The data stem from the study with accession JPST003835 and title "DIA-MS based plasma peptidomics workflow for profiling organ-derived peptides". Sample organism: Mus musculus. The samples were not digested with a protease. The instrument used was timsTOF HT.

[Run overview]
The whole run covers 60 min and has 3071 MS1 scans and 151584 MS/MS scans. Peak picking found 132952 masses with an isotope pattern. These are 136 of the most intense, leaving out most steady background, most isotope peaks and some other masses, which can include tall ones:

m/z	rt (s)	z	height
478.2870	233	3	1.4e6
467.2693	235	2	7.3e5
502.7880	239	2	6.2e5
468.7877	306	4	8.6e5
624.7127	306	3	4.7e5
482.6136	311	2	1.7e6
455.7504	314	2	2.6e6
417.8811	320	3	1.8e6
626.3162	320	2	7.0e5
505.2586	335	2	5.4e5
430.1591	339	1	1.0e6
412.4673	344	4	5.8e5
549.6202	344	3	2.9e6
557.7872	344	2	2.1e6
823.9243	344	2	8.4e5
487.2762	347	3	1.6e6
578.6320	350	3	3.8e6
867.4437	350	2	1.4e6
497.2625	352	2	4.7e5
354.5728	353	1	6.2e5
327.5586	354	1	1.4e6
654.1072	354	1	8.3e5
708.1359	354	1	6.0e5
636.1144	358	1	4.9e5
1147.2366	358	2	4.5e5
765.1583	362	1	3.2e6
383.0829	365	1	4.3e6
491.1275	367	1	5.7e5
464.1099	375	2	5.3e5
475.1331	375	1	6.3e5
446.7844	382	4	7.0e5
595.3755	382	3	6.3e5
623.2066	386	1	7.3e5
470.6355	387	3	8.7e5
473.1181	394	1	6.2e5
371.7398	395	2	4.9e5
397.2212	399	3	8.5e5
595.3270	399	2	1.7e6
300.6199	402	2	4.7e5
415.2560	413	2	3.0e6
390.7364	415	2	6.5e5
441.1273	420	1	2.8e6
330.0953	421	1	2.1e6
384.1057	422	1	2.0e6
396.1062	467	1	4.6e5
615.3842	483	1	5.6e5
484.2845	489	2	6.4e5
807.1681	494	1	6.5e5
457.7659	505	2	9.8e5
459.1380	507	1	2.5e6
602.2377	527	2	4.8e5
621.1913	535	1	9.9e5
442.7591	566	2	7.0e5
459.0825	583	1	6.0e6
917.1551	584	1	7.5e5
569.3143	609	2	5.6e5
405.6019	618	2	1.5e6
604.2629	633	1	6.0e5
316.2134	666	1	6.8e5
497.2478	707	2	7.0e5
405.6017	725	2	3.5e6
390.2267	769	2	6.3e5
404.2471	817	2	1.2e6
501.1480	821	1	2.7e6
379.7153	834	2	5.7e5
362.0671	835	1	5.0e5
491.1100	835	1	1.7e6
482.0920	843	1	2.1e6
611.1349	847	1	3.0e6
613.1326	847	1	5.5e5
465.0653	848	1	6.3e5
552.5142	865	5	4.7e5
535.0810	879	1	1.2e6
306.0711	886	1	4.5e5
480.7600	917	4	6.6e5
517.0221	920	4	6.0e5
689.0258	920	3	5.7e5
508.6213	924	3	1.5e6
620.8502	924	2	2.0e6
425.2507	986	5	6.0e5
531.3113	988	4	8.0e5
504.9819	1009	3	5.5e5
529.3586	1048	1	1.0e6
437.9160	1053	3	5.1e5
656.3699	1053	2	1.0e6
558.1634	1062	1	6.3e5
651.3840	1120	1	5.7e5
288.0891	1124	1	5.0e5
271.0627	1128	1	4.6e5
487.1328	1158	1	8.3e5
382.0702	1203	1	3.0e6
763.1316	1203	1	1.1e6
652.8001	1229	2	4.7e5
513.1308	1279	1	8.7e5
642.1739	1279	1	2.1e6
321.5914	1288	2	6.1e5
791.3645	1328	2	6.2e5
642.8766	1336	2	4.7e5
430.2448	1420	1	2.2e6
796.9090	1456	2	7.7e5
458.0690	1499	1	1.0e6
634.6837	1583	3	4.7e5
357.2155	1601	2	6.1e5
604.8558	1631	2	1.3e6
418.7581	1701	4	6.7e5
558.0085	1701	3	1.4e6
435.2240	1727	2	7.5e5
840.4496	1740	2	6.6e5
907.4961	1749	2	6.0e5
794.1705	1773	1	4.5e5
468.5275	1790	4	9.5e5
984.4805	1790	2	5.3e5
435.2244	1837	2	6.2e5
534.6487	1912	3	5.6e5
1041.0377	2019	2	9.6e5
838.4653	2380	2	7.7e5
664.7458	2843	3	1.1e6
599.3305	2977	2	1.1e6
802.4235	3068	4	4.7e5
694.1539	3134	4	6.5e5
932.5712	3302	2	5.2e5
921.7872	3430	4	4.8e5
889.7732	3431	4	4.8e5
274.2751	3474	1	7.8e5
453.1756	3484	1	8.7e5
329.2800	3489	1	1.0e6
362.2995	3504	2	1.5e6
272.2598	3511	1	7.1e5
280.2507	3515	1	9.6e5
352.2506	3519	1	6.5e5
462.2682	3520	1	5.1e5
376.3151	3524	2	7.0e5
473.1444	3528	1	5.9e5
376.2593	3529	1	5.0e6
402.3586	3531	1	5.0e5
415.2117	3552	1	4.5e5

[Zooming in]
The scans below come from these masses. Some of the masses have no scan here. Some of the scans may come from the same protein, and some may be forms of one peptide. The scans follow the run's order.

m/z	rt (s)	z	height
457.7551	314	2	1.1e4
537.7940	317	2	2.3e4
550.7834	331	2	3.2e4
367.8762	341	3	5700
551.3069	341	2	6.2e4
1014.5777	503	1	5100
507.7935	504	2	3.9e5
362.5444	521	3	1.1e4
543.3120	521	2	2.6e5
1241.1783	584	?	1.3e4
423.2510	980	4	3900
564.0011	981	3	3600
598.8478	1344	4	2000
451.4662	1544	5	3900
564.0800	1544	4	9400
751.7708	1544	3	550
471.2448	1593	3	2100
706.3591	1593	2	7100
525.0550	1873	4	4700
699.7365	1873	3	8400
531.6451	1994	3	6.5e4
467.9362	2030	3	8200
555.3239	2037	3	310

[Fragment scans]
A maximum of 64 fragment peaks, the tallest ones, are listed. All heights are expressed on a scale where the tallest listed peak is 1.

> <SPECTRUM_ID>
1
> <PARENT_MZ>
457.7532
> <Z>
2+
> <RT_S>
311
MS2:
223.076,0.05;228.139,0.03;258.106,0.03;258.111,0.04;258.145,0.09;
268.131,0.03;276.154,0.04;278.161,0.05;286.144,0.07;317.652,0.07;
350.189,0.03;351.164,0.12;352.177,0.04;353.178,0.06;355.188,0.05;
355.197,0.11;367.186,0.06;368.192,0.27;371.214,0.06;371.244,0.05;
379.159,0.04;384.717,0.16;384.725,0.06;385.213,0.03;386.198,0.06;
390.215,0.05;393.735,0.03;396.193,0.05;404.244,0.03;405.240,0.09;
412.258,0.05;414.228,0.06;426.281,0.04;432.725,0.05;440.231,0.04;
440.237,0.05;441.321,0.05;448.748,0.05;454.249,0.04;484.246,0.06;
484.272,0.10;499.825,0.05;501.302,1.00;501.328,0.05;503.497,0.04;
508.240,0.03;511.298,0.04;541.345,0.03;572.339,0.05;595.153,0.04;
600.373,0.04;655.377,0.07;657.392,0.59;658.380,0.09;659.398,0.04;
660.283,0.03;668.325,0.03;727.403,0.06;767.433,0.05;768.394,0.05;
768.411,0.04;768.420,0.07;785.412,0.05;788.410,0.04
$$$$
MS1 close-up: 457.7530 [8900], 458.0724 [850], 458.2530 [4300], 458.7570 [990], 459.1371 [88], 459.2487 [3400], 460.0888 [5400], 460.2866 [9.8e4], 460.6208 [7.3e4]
Assignments: 276.154 = y2 +EK; 404.244 = y3 +K; 501.302 = y4 +P; 600.373 = y5 +V; 657.392 = y6 +G; 258.106 = b2 +EQ; 768.394 = b7; 258.145 = y2-H2O; 484.272 = y4-NH3; 767.433 = y7-H2O; 768.420 = y7-NH3; 384.717 = y7-NH3^2+; 396.193 = b4-H2O; 448.748 = prec-H2O^2+; 355.197 = int(PKE)
Proposed sequence: EQGVPKEK
Match probability: 99%
Lower-ranked matches: none
Source protein: Methylmalonyl-CoA mutase, mitochondrial (Mmut, P16332)

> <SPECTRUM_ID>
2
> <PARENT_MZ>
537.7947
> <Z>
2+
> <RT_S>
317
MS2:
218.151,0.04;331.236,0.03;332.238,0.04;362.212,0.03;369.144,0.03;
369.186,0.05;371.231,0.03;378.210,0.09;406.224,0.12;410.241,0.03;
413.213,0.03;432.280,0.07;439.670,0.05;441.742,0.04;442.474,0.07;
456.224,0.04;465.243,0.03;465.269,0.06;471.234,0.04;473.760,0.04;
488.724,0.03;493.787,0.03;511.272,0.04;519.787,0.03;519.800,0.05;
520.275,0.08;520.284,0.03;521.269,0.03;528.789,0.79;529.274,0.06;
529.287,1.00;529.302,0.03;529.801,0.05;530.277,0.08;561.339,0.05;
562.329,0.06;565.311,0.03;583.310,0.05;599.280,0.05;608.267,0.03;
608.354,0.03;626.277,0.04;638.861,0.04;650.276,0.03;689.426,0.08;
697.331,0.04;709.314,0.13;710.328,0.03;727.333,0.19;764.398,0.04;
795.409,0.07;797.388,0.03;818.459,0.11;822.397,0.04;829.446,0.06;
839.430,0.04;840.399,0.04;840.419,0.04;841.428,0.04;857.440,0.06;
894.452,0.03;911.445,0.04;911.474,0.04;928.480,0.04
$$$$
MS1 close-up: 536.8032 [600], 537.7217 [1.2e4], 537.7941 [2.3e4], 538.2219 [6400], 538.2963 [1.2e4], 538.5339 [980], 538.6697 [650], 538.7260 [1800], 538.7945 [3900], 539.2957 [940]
Assignments: 218.151 = y2 +AK; 331.236 = y3 +I; 432.280 = y4 +T; 689.426 = y6 +KE; 818.459 = y7 +E; 473.760 = y8^2+ +Q; 857.440 = b7; 928.480 = b8 +A; 465.243 = y8-NH3^2+; 369.144 = b3-NH3; 626.277 = b5-NH3; 727.333 = b6-NH3; 839.430 = b7-H2O; 840.419 = b7-NH3; 911.445 = b8-NH3; 456.224 = b8-NH3^2+; 829.446 = a7; 528.789 = prec-H2O^2+; 529.274 = prec-NH3^2+; 529.287 = prec-H2O^2+ 13C; 841.428 = b7-NH3 13C
Proposed sequence: QQEKETIAK
Match probability: 99%
Lower-ranked matches: none
Source protein: ATP synthase peripheral stalk subunit b, mitochondrial (Atp5pb, Q9CQQ7)

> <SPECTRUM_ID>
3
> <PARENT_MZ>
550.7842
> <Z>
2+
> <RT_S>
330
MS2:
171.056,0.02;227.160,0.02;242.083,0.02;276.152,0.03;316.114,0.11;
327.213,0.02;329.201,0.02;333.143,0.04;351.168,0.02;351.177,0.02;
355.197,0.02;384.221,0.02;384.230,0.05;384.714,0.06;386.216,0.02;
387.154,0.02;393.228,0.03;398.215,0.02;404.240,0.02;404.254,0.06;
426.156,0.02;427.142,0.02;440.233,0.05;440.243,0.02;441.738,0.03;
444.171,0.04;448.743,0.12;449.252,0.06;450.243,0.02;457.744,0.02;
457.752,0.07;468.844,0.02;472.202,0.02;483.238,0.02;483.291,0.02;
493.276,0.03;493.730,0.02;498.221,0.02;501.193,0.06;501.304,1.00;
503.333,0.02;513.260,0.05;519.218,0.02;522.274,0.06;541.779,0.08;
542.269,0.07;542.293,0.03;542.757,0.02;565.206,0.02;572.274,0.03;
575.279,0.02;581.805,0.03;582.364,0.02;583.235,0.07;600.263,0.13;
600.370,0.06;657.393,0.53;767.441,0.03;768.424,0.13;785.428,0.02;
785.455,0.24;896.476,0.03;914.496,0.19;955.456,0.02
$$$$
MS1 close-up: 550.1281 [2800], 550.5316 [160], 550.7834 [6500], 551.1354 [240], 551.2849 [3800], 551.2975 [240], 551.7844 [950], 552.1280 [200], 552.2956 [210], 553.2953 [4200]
Relative to scan 1, the neutral mass is about 186.06 Da heavier. Shared peaks include that scan's y2, y3, y4, y5 and y6. Shifted by that mass: scan 1's b2 to 444.171 (b4 here).
Assignments: 276.152 = y2 +EK; 404.254 = y3 +K; 501.304 = y4 +P; 600.370 = y5 +V; 657.393 = y6 +G; 329.201 = y6^2+; 785.455 = y7 +Q; 393.228 = y7^2+; 914.496 = y8 +E; 457.752 = y8^2+; 522.274 = y9^2+ +E; 316.114 = b3 +GEE; 444.171 = b4 +Q; 501.193 = b5 +G; 600.263 = b6 +V; 483.291 = y4-H2O; 582.364 = y5-H2O; 767.441 = y7-H2O; 768.424 = y7-NH3; 384.221 = y7-H2O^2+; 384.714 = y7-NH3^2+; 896.476 = y8-H2O; 448.743 = y8-H2O^2+; 513.260 = y9-H2O^2+; 426.156 = b4-H2O; 427.142 = b4-NH3; 583.235 = b6-NH3; 541.779 = prec-H2O^2+; 542.269 = prec-NH3^2+; 355.197 = int(PKE); 387.154 = int(EEQ)
Proposed sequence: GEEQGVPKEK
Match probability: 99%
Lower-ranked matches: none
Source protein: Methylmalonyl-CoA mutase, mitochondrial (Mmut, P16332)

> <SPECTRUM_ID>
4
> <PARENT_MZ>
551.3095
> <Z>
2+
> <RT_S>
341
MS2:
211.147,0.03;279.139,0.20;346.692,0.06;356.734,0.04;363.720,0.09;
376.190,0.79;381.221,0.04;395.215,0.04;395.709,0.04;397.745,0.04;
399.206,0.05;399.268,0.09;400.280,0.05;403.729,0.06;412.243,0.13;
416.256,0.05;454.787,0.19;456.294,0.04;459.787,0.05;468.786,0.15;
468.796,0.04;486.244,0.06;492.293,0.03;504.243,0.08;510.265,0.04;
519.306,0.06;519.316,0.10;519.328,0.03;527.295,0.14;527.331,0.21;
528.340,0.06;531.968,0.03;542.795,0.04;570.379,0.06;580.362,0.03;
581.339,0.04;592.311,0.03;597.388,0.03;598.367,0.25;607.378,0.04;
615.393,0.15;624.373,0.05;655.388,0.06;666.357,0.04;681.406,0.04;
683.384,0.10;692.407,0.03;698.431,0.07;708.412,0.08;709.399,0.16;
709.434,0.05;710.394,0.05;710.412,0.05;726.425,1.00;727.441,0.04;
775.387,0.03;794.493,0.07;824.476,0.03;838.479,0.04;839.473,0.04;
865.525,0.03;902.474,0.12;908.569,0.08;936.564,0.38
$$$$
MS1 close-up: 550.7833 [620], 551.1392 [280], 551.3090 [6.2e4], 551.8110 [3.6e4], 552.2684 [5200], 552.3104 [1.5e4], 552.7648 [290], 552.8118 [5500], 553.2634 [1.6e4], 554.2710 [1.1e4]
Assignments: 279.139 = y2 +IM[Oxidation]; 376.190 = y3 +P; 504.243 = y4 +Q; 902.474 = y8; 399.268 = b4; 527.331 = b5 +Q; 598.367 = b6 +A; 726.425 = b7 +Q; 363.720 = b7^2+; 412.243 = b8^2+ +P; 936.564 = b9 +I; 468.786 = b9^2+; 838.479 = y8-CH4SO; 580.362 = b6-H2O; 581.339 = b6-NH3; 708.412 = b7-H2O; 709.399 = b7-NH3; 403.729 = b8-NH3^2+; 459.787 = b9-H2O^2+; 698.431 = a7; 908.569 = a9; 519.306 = prec-CH4SO^2+; 542.795 = prec-NH3^2+; 456.294 = int(KKAQ)
Proposed sequence: AKKAQAQPIM[Oxidation]
Match probability: 99%
Lower-ranked matches: none
Source protein: ATP synthase peripheral stalk subunit b, mitochondrial (Atp5pb, Q9CQQ7)

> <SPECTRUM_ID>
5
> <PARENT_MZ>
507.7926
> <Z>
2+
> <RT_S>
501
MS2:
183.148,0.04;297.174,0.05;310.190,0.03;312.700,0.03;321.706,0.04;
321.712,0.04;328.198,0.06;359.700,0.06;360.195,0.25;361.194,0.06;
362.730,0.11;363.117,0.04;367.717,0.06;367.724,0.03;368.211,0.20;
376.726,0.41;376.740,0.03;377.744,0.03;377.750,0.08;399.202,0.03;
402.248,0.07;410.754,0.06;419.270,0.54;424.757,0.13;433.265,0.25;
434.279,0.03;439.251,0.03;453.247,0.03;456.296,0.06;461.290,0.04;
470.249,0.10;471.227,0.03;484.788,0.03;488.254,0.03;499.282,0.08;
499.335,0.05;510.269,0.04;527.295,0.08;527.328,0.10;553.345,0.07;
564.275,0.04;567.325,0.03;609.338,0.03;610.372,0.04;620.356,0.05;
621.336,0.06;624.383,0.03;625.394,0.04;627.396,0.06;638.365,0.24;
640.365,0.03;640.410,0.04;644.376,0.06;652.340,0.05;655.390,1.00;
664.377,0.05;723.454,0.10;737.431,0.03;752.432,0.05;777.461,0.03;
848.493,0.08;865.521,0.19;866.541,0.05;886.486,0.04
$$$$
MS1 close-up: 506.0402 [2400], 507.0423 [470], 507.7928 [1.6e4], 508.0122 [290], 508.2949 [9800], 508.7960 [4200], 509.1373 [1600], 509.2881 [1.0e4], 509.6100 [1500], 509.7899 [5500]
Assignments: 360.195 = y3 +PIM; 488.254 = y4 +Q; 886.486 = y8; 456.296 = b4; 527.328 = b5 +A; 655.390 = b6 +Q; 328.198 = b6^2+; 752.432 = b7 +P; 376.726 = b7^2+; 865.521 = b8 +I; 433.265 = b8^2+; 471.227 = y4-NH3; 638.365 = b6-NH3; 367.717 = b7-H2O^2+; 368.211 = b7-NH3^2+; 848.493 = b8-NH3; 424.757 = b8-NH3^2+; 499.335 = a5; 627.396 = a6; 499.282 = prec-NH3^2+; 399.202 = int(AQAQ)
Proposed sequence: KKAQAQPIM
Match probability: 99%
Lower-ranked matches: none
Source protein: ATP synthase peripheral stalk subunit b, mitochondrial (Atp5pb, Q9CQQ7)

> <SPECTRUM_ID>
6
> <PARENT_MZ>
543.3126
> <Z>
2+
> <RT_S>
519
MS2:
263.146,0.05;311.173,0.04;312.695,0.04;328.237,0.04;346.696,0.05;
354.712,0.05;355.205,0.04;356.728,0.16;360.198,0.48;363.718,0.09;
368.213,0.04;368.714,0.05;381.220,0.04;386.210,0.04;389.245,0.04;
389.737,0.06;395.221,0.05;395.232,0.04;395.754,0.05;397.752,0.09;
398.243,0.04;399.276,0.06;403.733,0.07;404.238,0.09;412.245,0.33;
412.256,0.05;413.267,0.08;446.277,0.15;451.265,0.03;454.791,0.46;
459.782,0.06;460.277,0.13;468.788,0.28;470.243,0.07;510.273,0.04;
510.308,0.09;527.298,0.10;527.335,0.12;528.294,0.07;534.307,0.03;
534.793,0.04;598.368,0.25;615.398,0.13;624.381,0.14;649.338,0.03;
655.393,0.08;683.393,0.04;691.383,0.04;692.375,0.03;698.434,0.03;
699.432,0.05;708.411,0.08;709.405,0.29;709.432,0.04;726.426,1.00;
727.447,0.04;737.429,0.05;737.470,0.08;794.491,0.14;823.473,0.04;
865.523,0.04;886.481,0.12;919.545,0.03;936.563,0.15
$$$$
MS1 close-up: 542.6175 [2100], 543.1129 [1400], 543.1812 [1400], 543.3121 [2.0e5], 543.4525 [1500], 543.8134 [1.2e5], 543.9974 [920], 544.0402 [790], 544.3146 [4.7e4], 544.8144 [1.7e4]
Relative to scan 4, this peptide measures about 15.99 Da lighter. Recurring here: that scan's b4, b5, b6, b7, b7^2+, b8^2+, b9 and b9^2+. Moved by the same mass: scan 4's y2 to 263.146, y3 to 360.198, y8 to 886.481.
Assignments: 263.146 = y2 +IM; 360.198 = y3 +P; 886.481 = y8; 328.237 = b3 +AKK; 399.276 = b4 +A; 527.335 = b5 +Q; 598.368 = b6 +A; 726.426 = b7 +Q; 363.718 = b7^2+; 823.473 = b8 +P; 412.245 = b8^2+; 936.563 = b9 +I; 468.788 = b9^2+; 470.243 = y4-H2O; 510.308 = b5-NH3; 708.411 = b7-H2O; 709.405 = b7-NH3; 354.712 = b7-H2O^2+; 355.205 = b7-NH3^2+; 403.733 = b8-NH3^2+; 919.545 = b9-NH3; 459.782 = b9-H2O^2+; 460.277 = b9-NH3^2+; 698.434 = a7; 534.307 = prec-H2O^2+; 534.793 = prec-NH3^2+
Proposed sequence: AKKAQAQPIM
Match probability: 99%
Lower-ranked matches: none
Source protein: ATP synthase peripheral stalk subunit b, mitochondrial (Atp5pb, Q9CQQ7)

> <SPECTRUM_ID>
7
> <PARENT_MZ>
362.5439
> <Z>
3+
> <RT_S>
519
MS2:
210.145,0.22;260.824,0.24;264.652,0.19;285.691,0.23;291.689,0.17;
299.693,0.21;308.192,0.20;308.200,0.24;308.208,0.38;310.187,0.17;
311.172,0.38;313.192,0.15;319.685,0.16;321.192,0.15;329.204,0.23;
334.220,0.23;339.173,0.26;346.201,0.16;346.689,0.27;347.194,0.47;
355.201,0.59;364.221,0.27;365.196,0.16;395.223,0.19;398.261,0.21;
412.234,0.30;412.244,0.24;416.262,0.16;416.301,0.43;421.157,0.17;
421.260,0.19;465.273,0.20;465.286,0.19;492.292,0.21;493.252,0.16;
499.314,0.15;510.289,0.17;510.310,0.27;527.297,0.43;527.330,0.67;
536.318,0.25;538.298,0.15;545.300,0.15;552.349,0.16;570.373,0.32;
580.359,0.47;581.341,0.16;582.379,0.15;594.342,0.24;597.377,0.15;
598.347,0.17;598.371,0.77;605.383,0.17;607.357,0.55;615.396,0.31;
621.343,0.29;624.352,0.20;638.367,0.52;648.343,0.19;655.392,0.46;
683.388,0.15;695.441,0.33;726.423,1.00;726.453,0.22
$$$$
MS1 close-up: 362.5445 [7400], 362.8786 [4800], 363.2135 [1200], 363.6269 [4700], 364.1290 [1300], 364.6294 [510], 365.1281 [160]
The same neutral mass as scan 6, at another charge and at about the same time. Shared peaks include that scan's b5, b6, b7 and b8^2+.
Assignments: 527.330 = b5; 598.371 = b6 +A; 299.693 = b6^2+; 726.423 = b7 +Q; 412.244 = b8^2+ +P; 510.310 = b5-NH3; 580.359 = b6-H2O; 581.341 = b6-NH3; 355.201 = b7-NH3^2+; 570.373 = a6
Proposed sequence: AKKAQAQPIM
Match probability: 90%
Lower-ranked matches: none
Source protein: ATP synthase peripheral stalk subunit b, mitochondrial (Atp5pb, Q9CQQ7)

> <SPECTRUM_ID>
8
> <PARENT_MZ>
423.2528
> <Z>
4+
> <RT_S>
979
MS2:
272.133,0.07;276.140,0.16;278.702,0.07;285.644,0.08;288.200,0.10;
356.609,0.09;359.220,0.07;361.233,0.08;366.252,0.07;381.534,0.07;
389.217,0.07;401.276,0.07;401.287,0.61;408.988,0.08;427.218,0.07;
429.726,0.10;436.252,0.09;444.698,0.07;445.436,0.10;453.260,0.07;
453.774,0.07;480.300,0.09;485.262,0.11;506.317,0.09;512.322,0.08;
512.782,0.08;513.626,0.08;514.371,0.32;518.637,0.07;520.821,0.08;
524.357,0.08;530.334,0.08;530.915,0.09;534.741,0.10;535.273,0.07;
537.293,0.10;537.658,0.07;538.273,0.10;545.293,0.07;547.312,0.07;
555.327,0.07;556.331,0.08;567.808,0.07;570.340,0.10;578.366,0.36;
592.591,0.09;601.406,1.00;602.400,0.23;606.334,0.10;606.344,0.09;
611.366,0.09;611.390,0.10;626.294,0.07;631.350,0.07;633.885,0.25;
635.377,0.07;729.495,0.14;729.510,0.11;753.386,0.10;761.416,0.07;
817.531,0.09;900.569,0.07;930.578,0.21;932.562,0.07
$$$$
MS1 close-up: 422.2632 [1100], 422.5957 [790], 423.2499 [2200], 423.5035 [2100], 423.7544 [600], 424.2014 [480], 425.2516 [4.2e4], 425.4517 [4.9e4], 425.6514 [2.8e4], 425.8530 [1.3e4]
Assignments: 288.200 = y2 +LR; 401.287 = y3 +L; 514.371 = y4 +L; 601.406 = y5 +S; 729.495 = y6 +K; 930.578 = y8 +NS; 578.366 = y10^2+ +PK; 535.273 = b4; 545.293 = b9^2+; 633.885 = y11-NH3^2+; 555.327 = int(PKNSK)
Proposed sequence: KMFQPKNSKSLLLR
Match probability: 99%
Lower-ranked matches: none
Source protein: Methylmalonyl-CoA mutase, mitochondrial (Mmut, P16332)

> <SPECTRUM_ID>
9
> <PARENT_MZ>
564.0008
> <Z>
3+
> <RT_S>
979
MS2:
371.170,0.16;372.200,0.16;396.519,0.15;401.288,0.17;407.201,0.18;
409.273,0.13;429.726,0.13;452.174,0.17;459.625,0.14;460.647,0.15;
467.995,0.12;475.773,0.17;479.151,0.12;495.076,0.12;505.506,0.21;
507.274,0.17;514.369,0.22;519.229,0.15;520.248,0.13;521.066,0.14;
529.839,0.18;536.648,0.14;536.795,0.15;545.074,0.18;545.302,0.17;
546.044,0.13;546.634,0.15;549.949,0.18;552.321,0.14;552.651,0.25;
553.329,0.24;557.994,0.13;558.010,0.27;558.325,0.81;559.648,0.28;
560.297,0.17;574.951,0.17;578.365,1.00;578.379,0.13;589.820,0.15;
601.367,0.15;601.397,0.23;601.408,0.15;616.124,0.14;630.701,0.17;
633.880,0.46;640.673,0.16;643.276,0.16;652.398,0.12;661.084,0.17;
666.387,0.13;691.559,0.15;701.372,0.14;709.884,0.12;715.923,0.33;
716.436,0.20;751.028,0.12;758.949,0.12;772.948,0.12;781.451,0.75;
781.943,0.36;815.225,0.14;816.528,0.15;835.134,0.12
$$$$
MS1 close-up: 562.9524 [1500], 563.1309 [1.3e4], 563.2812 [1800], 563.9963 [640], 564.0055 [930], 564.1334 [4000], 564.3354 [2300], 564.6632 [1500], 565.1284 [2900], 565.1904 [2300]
The same neutral mass as scan 8, in a different charge state and at about the same time. Recurring here: scan 8's b9^2+, y3, y4, y5 and y10^2+.
Assignments: 401.288 = y3 +LLR; 514.369 = y4 +L; 601.408 = y5 +S; 816.528 = y7 +SK; 529.839 = y9^2+ +KN; 578.365 = y10^2+ +P; 715.923 = y12^2+ +FQ; 781.451 = y13^2+ +M; 545.302 = b9^2+; 633.880 = y11-NH3^2+; 772.948 = y13-NH3^2+; 372.200 = b6-NH3^2+; 536.795 = b9-NH3^2+; 557.994 = prec-H2O^3+; 558.325 = prec-NH3^3+
Proposed sequence: KMFQPKNSKSLLLR
Match probability: 99%
Lower-ranked matches: none
Source protein: Methylmalonyl-CoA mutase, mitochondrial (Mmut, P16332)

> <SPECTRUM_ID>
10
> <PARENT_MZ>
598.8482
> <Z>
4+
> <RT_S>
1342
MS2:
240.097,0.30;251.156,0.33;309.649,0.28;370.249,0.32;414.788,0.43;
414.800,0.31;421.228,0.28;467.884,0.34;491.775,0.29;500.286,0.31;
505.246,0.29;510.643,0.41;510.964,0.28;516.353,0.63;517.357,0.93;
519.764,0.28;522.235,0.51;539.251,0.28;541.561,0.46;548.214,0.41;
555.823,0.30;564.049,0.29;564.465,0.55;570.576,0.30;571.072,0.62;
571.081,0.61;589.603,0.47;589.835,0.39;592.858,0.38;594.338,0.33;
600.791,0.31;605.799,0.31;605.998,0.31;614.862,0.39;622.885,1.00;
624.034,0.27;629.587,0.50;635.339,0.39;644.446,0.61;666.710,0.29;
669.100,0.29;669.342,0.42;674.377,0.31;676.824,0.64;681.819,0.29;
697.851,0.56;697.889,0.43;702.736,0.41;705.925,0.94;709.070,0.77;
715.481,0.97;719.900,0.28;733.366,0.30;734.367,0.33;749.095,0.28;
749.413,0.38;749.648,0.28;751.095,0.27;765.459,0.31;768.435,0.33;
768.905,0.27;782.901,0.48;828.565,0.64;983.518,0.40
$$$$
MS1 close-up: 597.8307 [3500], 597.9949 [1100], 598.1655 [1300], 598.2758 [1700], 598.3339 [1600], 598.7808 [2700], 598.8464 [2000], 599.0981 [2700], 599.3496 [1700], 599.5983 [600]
Assignments: 516.353 = y4; 644.446 = y5 +K; 715.481 = y6 +A; 828.565 = y7 +L; 414.788 = y7^2+; 705.925 = y12^2+; 570.576 = y19^4+; 697.851 = b11^2+; 733.366 = b12^2+ +A; 782.901 = b13^2+ +V; 749.413 = b19^3+; 765.459 = y13-H2O^2+; 309.649 = b5-NH3^2+; 594.338 = prec-H2O^4+
Proposed sequence: LHQQQPLHPEWAVLAKKQLK
Match probability: 90%
Lower-ranked matches: none
Source protein: Methylmalonyl-CoA mutase, mitochondrial (Mmut, P16332)

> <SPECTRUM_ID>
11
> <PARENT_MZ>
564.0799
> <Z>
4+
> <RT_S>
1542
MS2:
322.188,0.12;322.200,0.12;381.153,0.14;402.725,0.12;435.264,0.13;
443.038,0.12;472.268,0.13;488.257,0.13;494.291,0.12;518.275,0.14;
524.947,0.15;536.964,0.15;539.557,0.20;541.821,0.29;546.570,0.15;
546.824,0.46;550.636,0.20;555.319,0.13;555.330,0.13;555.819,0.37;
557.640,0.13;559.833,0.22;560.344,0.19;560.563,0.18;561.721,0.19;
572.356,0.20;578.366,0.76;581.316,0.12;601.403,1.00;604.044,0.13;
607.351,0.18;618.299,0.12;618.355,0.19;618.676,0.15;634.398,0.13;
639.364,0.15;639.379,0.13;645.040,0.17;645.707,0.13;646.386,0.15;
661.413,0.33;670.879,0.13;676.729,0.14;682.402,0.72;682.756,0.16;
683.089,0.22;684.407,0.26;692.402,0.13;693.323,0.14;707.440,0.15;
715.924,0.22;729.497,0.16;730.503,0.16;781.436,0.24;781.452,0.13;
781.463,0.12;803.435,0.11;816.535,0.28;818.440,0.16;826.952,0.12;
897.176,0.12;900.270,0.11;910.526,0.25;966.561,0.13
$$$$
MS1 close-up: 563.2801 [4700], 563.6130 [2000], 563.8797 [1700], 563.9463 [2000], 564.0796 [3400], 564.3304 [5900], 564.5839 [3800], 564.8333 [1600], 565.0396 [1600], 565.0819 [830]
Compared with scan 8, the neutral mass is about 563.31 Da heavier. Shared peaks include scan 8's y5, y6 and y10^2+. Shifted by that mass, divided by the ion's charge: that scan's b9^2+ to 826.952 (b14^2+ here).
Assignments: 601.403 = y5; 729.497 = y6 +K; 816.535 = y7 +S; 578.366 = y10^2+ +PKN; 715.924 = y12^2+ +FQ; 781.452 = y13^2+ +M; 966.561 = y16^2+ +IEK; 682.402 = y17^3+ +L; 322.188 = b3 +AHL; 435.264 = b4 +I; 692.402 = b6 +EK; 826.952 = b14^2+; 818.440 = b14-NH3^2+
Proposed sequence: AHLIEKMFQPKNSKSLLLR
Match probability: 99%
Lower-ranked matches: none
Source protein: Methylmalonyl-CoA mutase, mitochondrial (Mmut, P16332)

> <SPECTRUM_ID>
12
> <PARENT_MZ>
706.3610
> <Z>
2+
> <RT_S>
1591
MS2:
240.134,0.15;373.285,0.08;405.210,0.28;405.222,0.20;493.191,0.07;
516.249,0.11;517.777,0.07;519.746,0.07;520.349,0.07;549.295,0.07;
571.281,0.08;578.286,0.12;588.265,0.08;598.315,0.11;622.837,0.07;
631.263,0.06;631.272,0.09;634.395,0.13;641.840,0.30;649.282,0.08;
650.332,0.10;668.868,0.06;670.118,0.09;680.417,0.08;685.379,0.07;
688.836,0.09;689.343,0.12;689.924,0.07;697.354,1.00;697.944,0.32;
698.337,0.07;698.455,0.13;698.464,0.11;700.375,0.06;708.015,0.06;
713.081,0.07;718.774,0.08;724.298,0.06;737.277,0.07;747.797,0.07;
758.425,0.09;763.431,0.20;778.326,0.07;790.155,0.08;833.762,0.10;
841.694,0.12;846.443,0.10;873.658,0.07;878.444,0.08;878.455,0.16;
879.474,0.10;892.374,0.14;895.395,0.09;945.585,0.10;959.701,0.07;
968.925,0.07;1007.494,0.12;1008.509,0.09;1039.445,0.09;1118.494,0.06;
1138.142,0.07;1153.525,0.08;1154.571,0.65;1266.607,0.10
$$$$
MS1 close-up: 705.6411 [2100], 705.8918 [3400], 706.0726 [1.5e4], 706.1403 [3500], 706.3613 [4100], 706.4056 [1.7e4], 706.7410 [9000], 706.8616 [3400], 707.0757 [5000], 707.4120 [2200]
Assignments: 373.285 = y3 +ILK; 520.349 = y4 +F; 634.395 = y5 +N; 763.431 = y6 +E; 878.455 = y7 +D; 1007.494 = y8 +E; 1154.571 = y9 +F; 641.840 = y10^2+ +K; 405.210 = b3 +EKF; 649.282 = b5 +ED; 778.326 = b6 +E; 892.374 = b7 +N; 1039.445 = b8 +F; 240.134 = b2-H2O; 516.249 = b4-H2O; 631.272 = b5-H2O; 697.354 = prec-H2O^2+
Proposed sequence: EKFEDENFILK
Match probability: 99%
Lower-ranked matches: none
Source protein: Peptidyl-prolyl cis-trans isomerase A (Ppia, P17742)

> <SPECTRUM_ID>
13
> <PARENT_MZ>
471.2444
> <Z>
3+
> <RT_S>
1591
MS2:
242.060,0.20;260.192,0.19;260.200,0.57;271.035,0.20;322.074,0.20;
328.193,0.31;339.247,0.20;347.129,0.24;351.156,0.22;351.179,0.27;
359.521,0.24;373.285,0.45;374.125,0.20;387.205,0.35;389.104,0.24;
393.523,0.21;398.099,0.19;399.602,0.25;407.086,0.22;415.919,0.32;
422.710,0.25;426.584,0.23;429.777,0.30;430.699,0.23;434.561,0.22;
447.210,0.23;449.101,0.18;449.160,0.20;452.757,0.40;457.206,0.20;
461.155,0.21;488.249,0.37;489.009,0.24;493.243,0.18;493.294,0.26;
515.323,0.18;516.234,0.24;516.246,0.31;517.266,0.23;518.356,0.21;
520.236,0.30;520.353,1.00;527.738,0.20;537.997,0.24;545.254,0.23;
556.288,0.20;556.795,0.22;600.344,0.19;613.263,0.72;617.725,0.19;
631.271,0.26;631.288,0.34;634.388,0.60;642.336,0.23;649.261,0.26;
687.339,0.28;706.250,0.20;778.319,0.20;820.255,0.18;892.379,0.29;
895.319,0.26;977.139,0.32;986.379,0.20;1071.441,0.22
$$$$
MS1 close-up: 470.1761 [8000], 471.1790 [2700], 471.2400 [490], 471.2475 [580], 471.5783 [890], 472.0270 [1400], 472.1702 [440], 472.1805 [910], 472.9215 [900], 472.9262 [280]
Same neutral mass as scan 12, at another charge and at about the same time. The peaks in common include scan 12's b6, b7, y3, y4 and y5.
Assignments: 260.200 = y2 +LK; 373.285 = y3 +I; 520.353 = y4 +F; 634.388 = y5 +N; 778.319 = b6; 892.379 = b7 +N; 520.236 = b8^2+ +F; 387.205 = b3-H2O; 516.246 = b4-H2O; 631.271 = b5-H2O; 374.125 = int(EDE)
Proposed sequence: EKFEDENFILK
Match probability: 90%
Lower-ranked matches: none
Source protein: Peptidyl-prolyl cis-trans isomerase A (Ppia, P17742)

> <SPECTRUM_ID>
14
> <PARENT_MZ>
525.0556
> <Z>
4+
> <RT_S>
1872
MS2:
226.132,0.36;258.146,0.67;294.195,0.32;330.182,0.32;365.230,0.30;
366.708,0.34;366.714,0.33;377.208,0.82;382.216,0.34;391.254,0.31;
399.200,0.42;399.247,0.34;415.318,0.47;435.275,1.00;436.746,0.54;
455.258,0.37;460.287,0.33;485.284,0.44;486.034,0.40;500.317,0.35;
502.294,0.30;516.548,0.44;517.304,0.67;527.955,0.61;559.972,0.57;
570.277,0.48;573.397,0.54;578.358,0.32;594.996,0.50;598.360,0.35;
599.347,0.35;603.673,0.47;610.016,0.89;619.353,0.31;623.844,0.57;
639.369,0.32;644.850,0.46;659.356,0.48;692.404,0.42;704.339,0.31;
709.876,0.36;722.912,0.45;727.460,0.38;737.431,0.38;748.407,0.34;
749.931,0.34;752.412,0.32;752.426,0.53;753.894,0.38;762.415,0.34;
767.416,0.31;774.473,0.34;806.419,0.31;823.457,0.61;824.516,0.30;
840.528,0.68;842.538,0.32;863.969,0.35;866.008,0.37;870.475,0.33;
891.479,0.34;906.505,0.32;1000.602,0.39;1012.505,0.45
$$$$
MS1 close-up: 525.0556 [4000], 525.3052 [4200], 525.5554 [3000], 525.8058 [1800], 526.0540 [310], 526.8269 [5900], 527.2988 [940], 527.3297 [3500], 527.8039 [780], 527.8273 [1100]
Against scan 11, this peptide measures about 156.10 Da lighter. The peaks in common include scan 11's b4 and b6. Moved by the same mass, divided by the ion's charge: that scan's y6 to 573.397 (y5 here), y10^2+ to 500.317 (y9^2+ here).
Assignments: 573.397 = y5; 774.473 = y7 +NS; 500.317 = y9^2+ +PK; 435.275 = b4; 692.404 = b6 +EK; 823.457 = b7 +M; 870.475 = b15^2+; 806.419 = b7-NH3; 753.894 = b13-H2O^2+; 294.195 = a3
Proposed sequence: AHLIEKMFQPKNSKSLLL
Match probability: 90%
Lower-ranked matches: none
Source protein: Methylmalonyl-CoA mutase, mitochondrial (Mmut, P16332)

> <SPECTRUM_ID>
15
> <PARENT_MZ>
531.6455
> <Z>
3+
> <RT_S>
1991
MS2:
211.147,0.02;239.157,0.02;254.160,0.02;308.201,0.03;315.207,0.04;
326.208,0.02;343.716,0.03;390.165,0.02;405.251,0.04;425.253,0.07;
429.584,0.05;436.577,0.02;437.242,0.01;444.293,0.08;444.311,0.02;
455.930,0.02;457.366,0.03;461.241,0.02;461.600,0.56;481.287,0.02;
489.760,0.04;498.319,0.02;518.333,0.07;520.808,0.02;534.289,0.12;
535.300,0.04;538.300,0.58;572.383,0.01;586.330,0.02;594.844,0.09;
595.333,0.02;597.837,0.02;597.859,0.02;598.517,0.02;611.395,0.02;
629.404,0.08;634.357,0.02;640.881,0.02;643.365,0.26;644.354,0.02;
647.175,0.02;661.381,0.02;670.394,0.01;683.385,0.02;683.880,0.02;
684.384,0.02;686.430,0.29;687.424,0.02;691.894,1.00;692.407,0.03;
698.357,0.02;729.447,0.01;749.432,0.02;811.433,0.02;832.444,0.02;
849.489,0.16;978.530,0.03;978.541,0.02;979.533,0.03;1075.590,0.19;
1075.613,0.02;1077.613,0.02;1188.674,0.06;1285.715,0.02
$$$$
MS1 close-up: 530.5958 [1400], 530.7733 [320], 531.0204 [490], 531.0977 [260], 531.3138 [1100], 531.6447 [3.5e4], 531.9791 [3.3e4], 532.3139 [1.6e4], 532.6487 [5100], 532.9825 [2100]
Assignments: 444.293 = y4; 572.383 = y5 +K; 629.404 = y6 +G; 315.207 = y6^2+; 686.430 = y7 +G; 343.716 = y7^2+; 849.489 = y8 +Y; 425.253 = y8^2+; 978.541 = y9 +E; 1075.590 = y10 +P; 538.300 = y10^2+; 1188.674 = y11 +L; 594.844 = y11^2+; 1285.715 = y12 +P; 643.365 = y12^2+; 691.894 = y13^2+ +P; 461.600 = y13^3+; 211.147 = b2 +PL; 308.201 = b3 +P; 405.251 = b4 +P; 518.333 = b5 +L; 586.330 = y11-NH3^2+; 634.357 = y12-H2O^2+; 683.385 = y13-NH3^2+; 390.165 = int(PEY); 437.242 = int(PLPE); 534.289 = int(PPLPE)
Proposed sequence: PLPPLPEYGGKVRLG
Match probability: 99%
Lower-ranked matches: none
Source protein: ATP synthase peripheral stalk subunit b, mitochondrial (Atp5pb, Q9CQQ7)

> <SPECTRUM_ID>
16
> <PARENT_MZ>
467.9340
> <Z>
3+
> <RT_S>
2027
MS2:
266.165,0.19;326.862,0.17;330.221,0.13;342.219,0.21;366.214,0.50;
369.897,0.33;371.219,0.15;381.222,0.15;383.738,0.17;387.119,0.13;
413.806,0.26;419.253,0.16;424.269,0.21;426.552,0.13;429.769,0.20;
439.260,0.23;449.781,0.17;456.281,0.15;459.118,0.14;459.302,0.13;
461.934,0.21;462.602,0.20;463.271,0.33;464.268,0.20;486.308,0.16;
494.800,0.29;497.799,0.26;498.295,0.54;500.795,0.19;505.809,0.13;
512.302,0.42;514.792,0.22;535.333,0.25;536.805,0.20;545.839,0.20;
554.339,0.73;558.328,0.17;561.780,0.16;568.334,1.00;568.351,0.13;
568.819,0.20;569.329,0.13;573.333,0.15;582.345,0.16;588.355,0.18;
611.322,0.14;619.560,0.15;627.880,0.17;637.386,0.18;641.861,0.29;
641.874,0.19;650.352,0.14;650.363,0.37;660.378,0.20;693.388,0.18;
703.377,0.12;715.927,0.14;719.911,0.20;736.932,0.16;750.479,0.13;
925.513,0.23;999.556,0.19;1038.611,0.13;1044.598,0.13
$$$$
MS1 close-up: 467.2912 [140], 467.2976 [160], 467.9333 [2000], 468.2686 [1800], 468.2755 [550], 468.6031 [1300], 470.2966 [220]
Assignments: 568.819 = y10^2+; 266.165 = b2 +HK; 535.333 = b5 +GLV; 650.363 = b6 +D; 925.513 = b8 +KF; 463.271 = b8^2+; 568.334 = b10^2+ +PL; 641.874 = b11^2+ +F; 381.222 = b7-NH3^2+; 461.934 = prec-H2O^3+; 456.281 = int(LVDK); 486.308 = int(KFPL)
Proposed sequence: HKGLVDKFPLFT
Match probability: 99%
Lower-ranked matches: none
Source protein: Glycerol-3-phosphate dehydrogenase [NAD(+)], cytoplasmic (Gpd1, P13707)

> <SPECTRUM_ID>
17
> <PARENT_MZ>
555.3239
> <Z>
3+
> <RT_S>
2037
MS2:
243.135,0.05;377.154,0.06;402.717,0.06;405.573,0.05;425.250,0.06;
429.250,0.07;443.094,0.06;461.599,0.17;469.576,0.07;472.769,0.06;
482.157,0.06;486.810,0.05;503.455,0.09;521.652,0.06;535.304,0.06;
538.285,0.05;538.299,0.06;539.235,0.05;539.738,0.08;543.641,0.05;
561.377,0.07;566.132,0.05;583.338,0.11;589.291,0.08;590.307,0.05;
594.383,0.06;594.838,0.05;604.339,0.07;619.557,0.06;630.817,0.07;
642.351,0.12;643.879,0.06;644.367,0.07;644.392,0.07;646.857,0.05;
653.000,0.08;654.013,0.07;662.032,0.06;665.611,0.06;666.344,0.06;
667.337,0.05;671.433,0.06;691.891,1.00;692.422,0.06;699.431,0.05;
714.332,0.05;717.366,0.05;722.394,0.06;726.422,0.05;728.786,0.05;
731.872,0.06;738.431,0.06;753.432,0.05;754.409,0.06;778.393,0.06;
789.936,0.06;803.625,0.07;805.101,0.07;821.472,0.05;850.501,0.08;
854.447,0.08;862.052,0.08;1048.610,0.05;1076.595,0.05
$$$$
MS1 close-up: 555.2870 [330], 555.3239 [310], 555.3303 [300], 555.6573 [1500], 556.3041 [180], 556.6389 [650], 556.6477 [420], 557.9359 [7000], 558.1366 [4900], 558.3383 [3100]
Compared with scan 15, this peptide measures about 71.04 Da heavier. Recurring here: scan 15's y8^2+, y10^2+, y11^2+, y13^2+ and y13^3+.
Assignments: 425.250 = y8^2+; 538.299 = y10^2+ +PE; 594.838 = y11^2+ +L; 691.891 = y13^2+ +PP; 461.599 = y13^3+; 738.431 = b14^2+
Proposed sequence: APLPPLPEYGGKVRLG
Match probability: 90%
Lower-ranked matches: none
Source protein: ATP synthase peripheral stalk subunit b, mitochondrial (Atp5pb, Q9CQQ7)

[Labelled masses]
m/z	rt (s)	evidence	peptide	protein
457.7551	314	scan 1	EQGVPKEK	Mmut
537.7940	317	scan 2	QQEKETIAK	Atp5pb
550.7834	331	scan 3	GEEQGVPKEK	Mmut
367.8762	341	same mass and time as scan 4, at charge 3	AKKAQAQPIM[Oxidation]	Atp5pb
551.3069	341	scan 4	AKKAQAQPIM[Oxidation]	Atp5pb
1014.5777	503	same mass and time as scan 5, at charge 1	KKAQAQPIM	Atp5pb
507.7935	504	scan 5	KKAQAQPIM	Atp5pb
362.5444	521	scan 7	AKKAQAQPIM	Atp5pb
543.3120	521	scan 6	AKKAQAQPIM	Atp5pb
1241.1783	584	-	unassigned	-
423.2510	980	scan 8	KMFQPKNSKSLLLR	Mmut
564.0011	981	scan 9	KMFQPKNSKSLLLR	Mmut
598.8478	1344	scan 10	LHQQQPLHPEWAVLAKKQLK	Mmut
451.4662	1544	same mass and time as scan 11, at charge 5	AHLIEKMFQPKNSKSLLLR	Mmut
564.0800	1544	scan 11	AHLIEKMFQPKNSKSLLLR	Mmut
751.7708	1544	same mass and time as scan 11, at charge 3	AHLIEKMFQPKNSKSLLLR	Mmut
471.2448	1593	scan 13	EKFEDENFILK	Ppia
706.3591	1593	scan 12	EKFEDENFILK	Ppia
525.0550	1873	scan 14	AHLIEKMFQPKNSKSLLL	Mmut
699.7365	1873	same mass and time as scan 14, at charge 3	AHLIEKMFQPKNSKSLLL	Mmut
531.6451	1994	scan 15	PLPPLPEYGGKVRLG	Atp5pb
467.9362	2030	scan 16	HKGLVDKFPLFT	Gpd1
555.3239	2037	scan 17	APLPPLPEYGGKVRLG	Atp5pb

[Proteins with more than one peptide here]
- Scans 1, 3, 8, 9, 10, 11 and 14: 6 peptides of Methylmalonyl-CoA mutase, mitochondrial (Mmut, P16332). These scans cover residues 31-50, 201-210 and 328-346 of its 748 residues.
- Scans 2, 4, 5, 6, 7, 15 and 17: 5 peptides of ATP synthase peripheral stalk subunit b, mitochondrial (Atp5pb, Q9CQQ7). These scans cover residues 42-57, 230-238 and 247-256 of its 256 residues.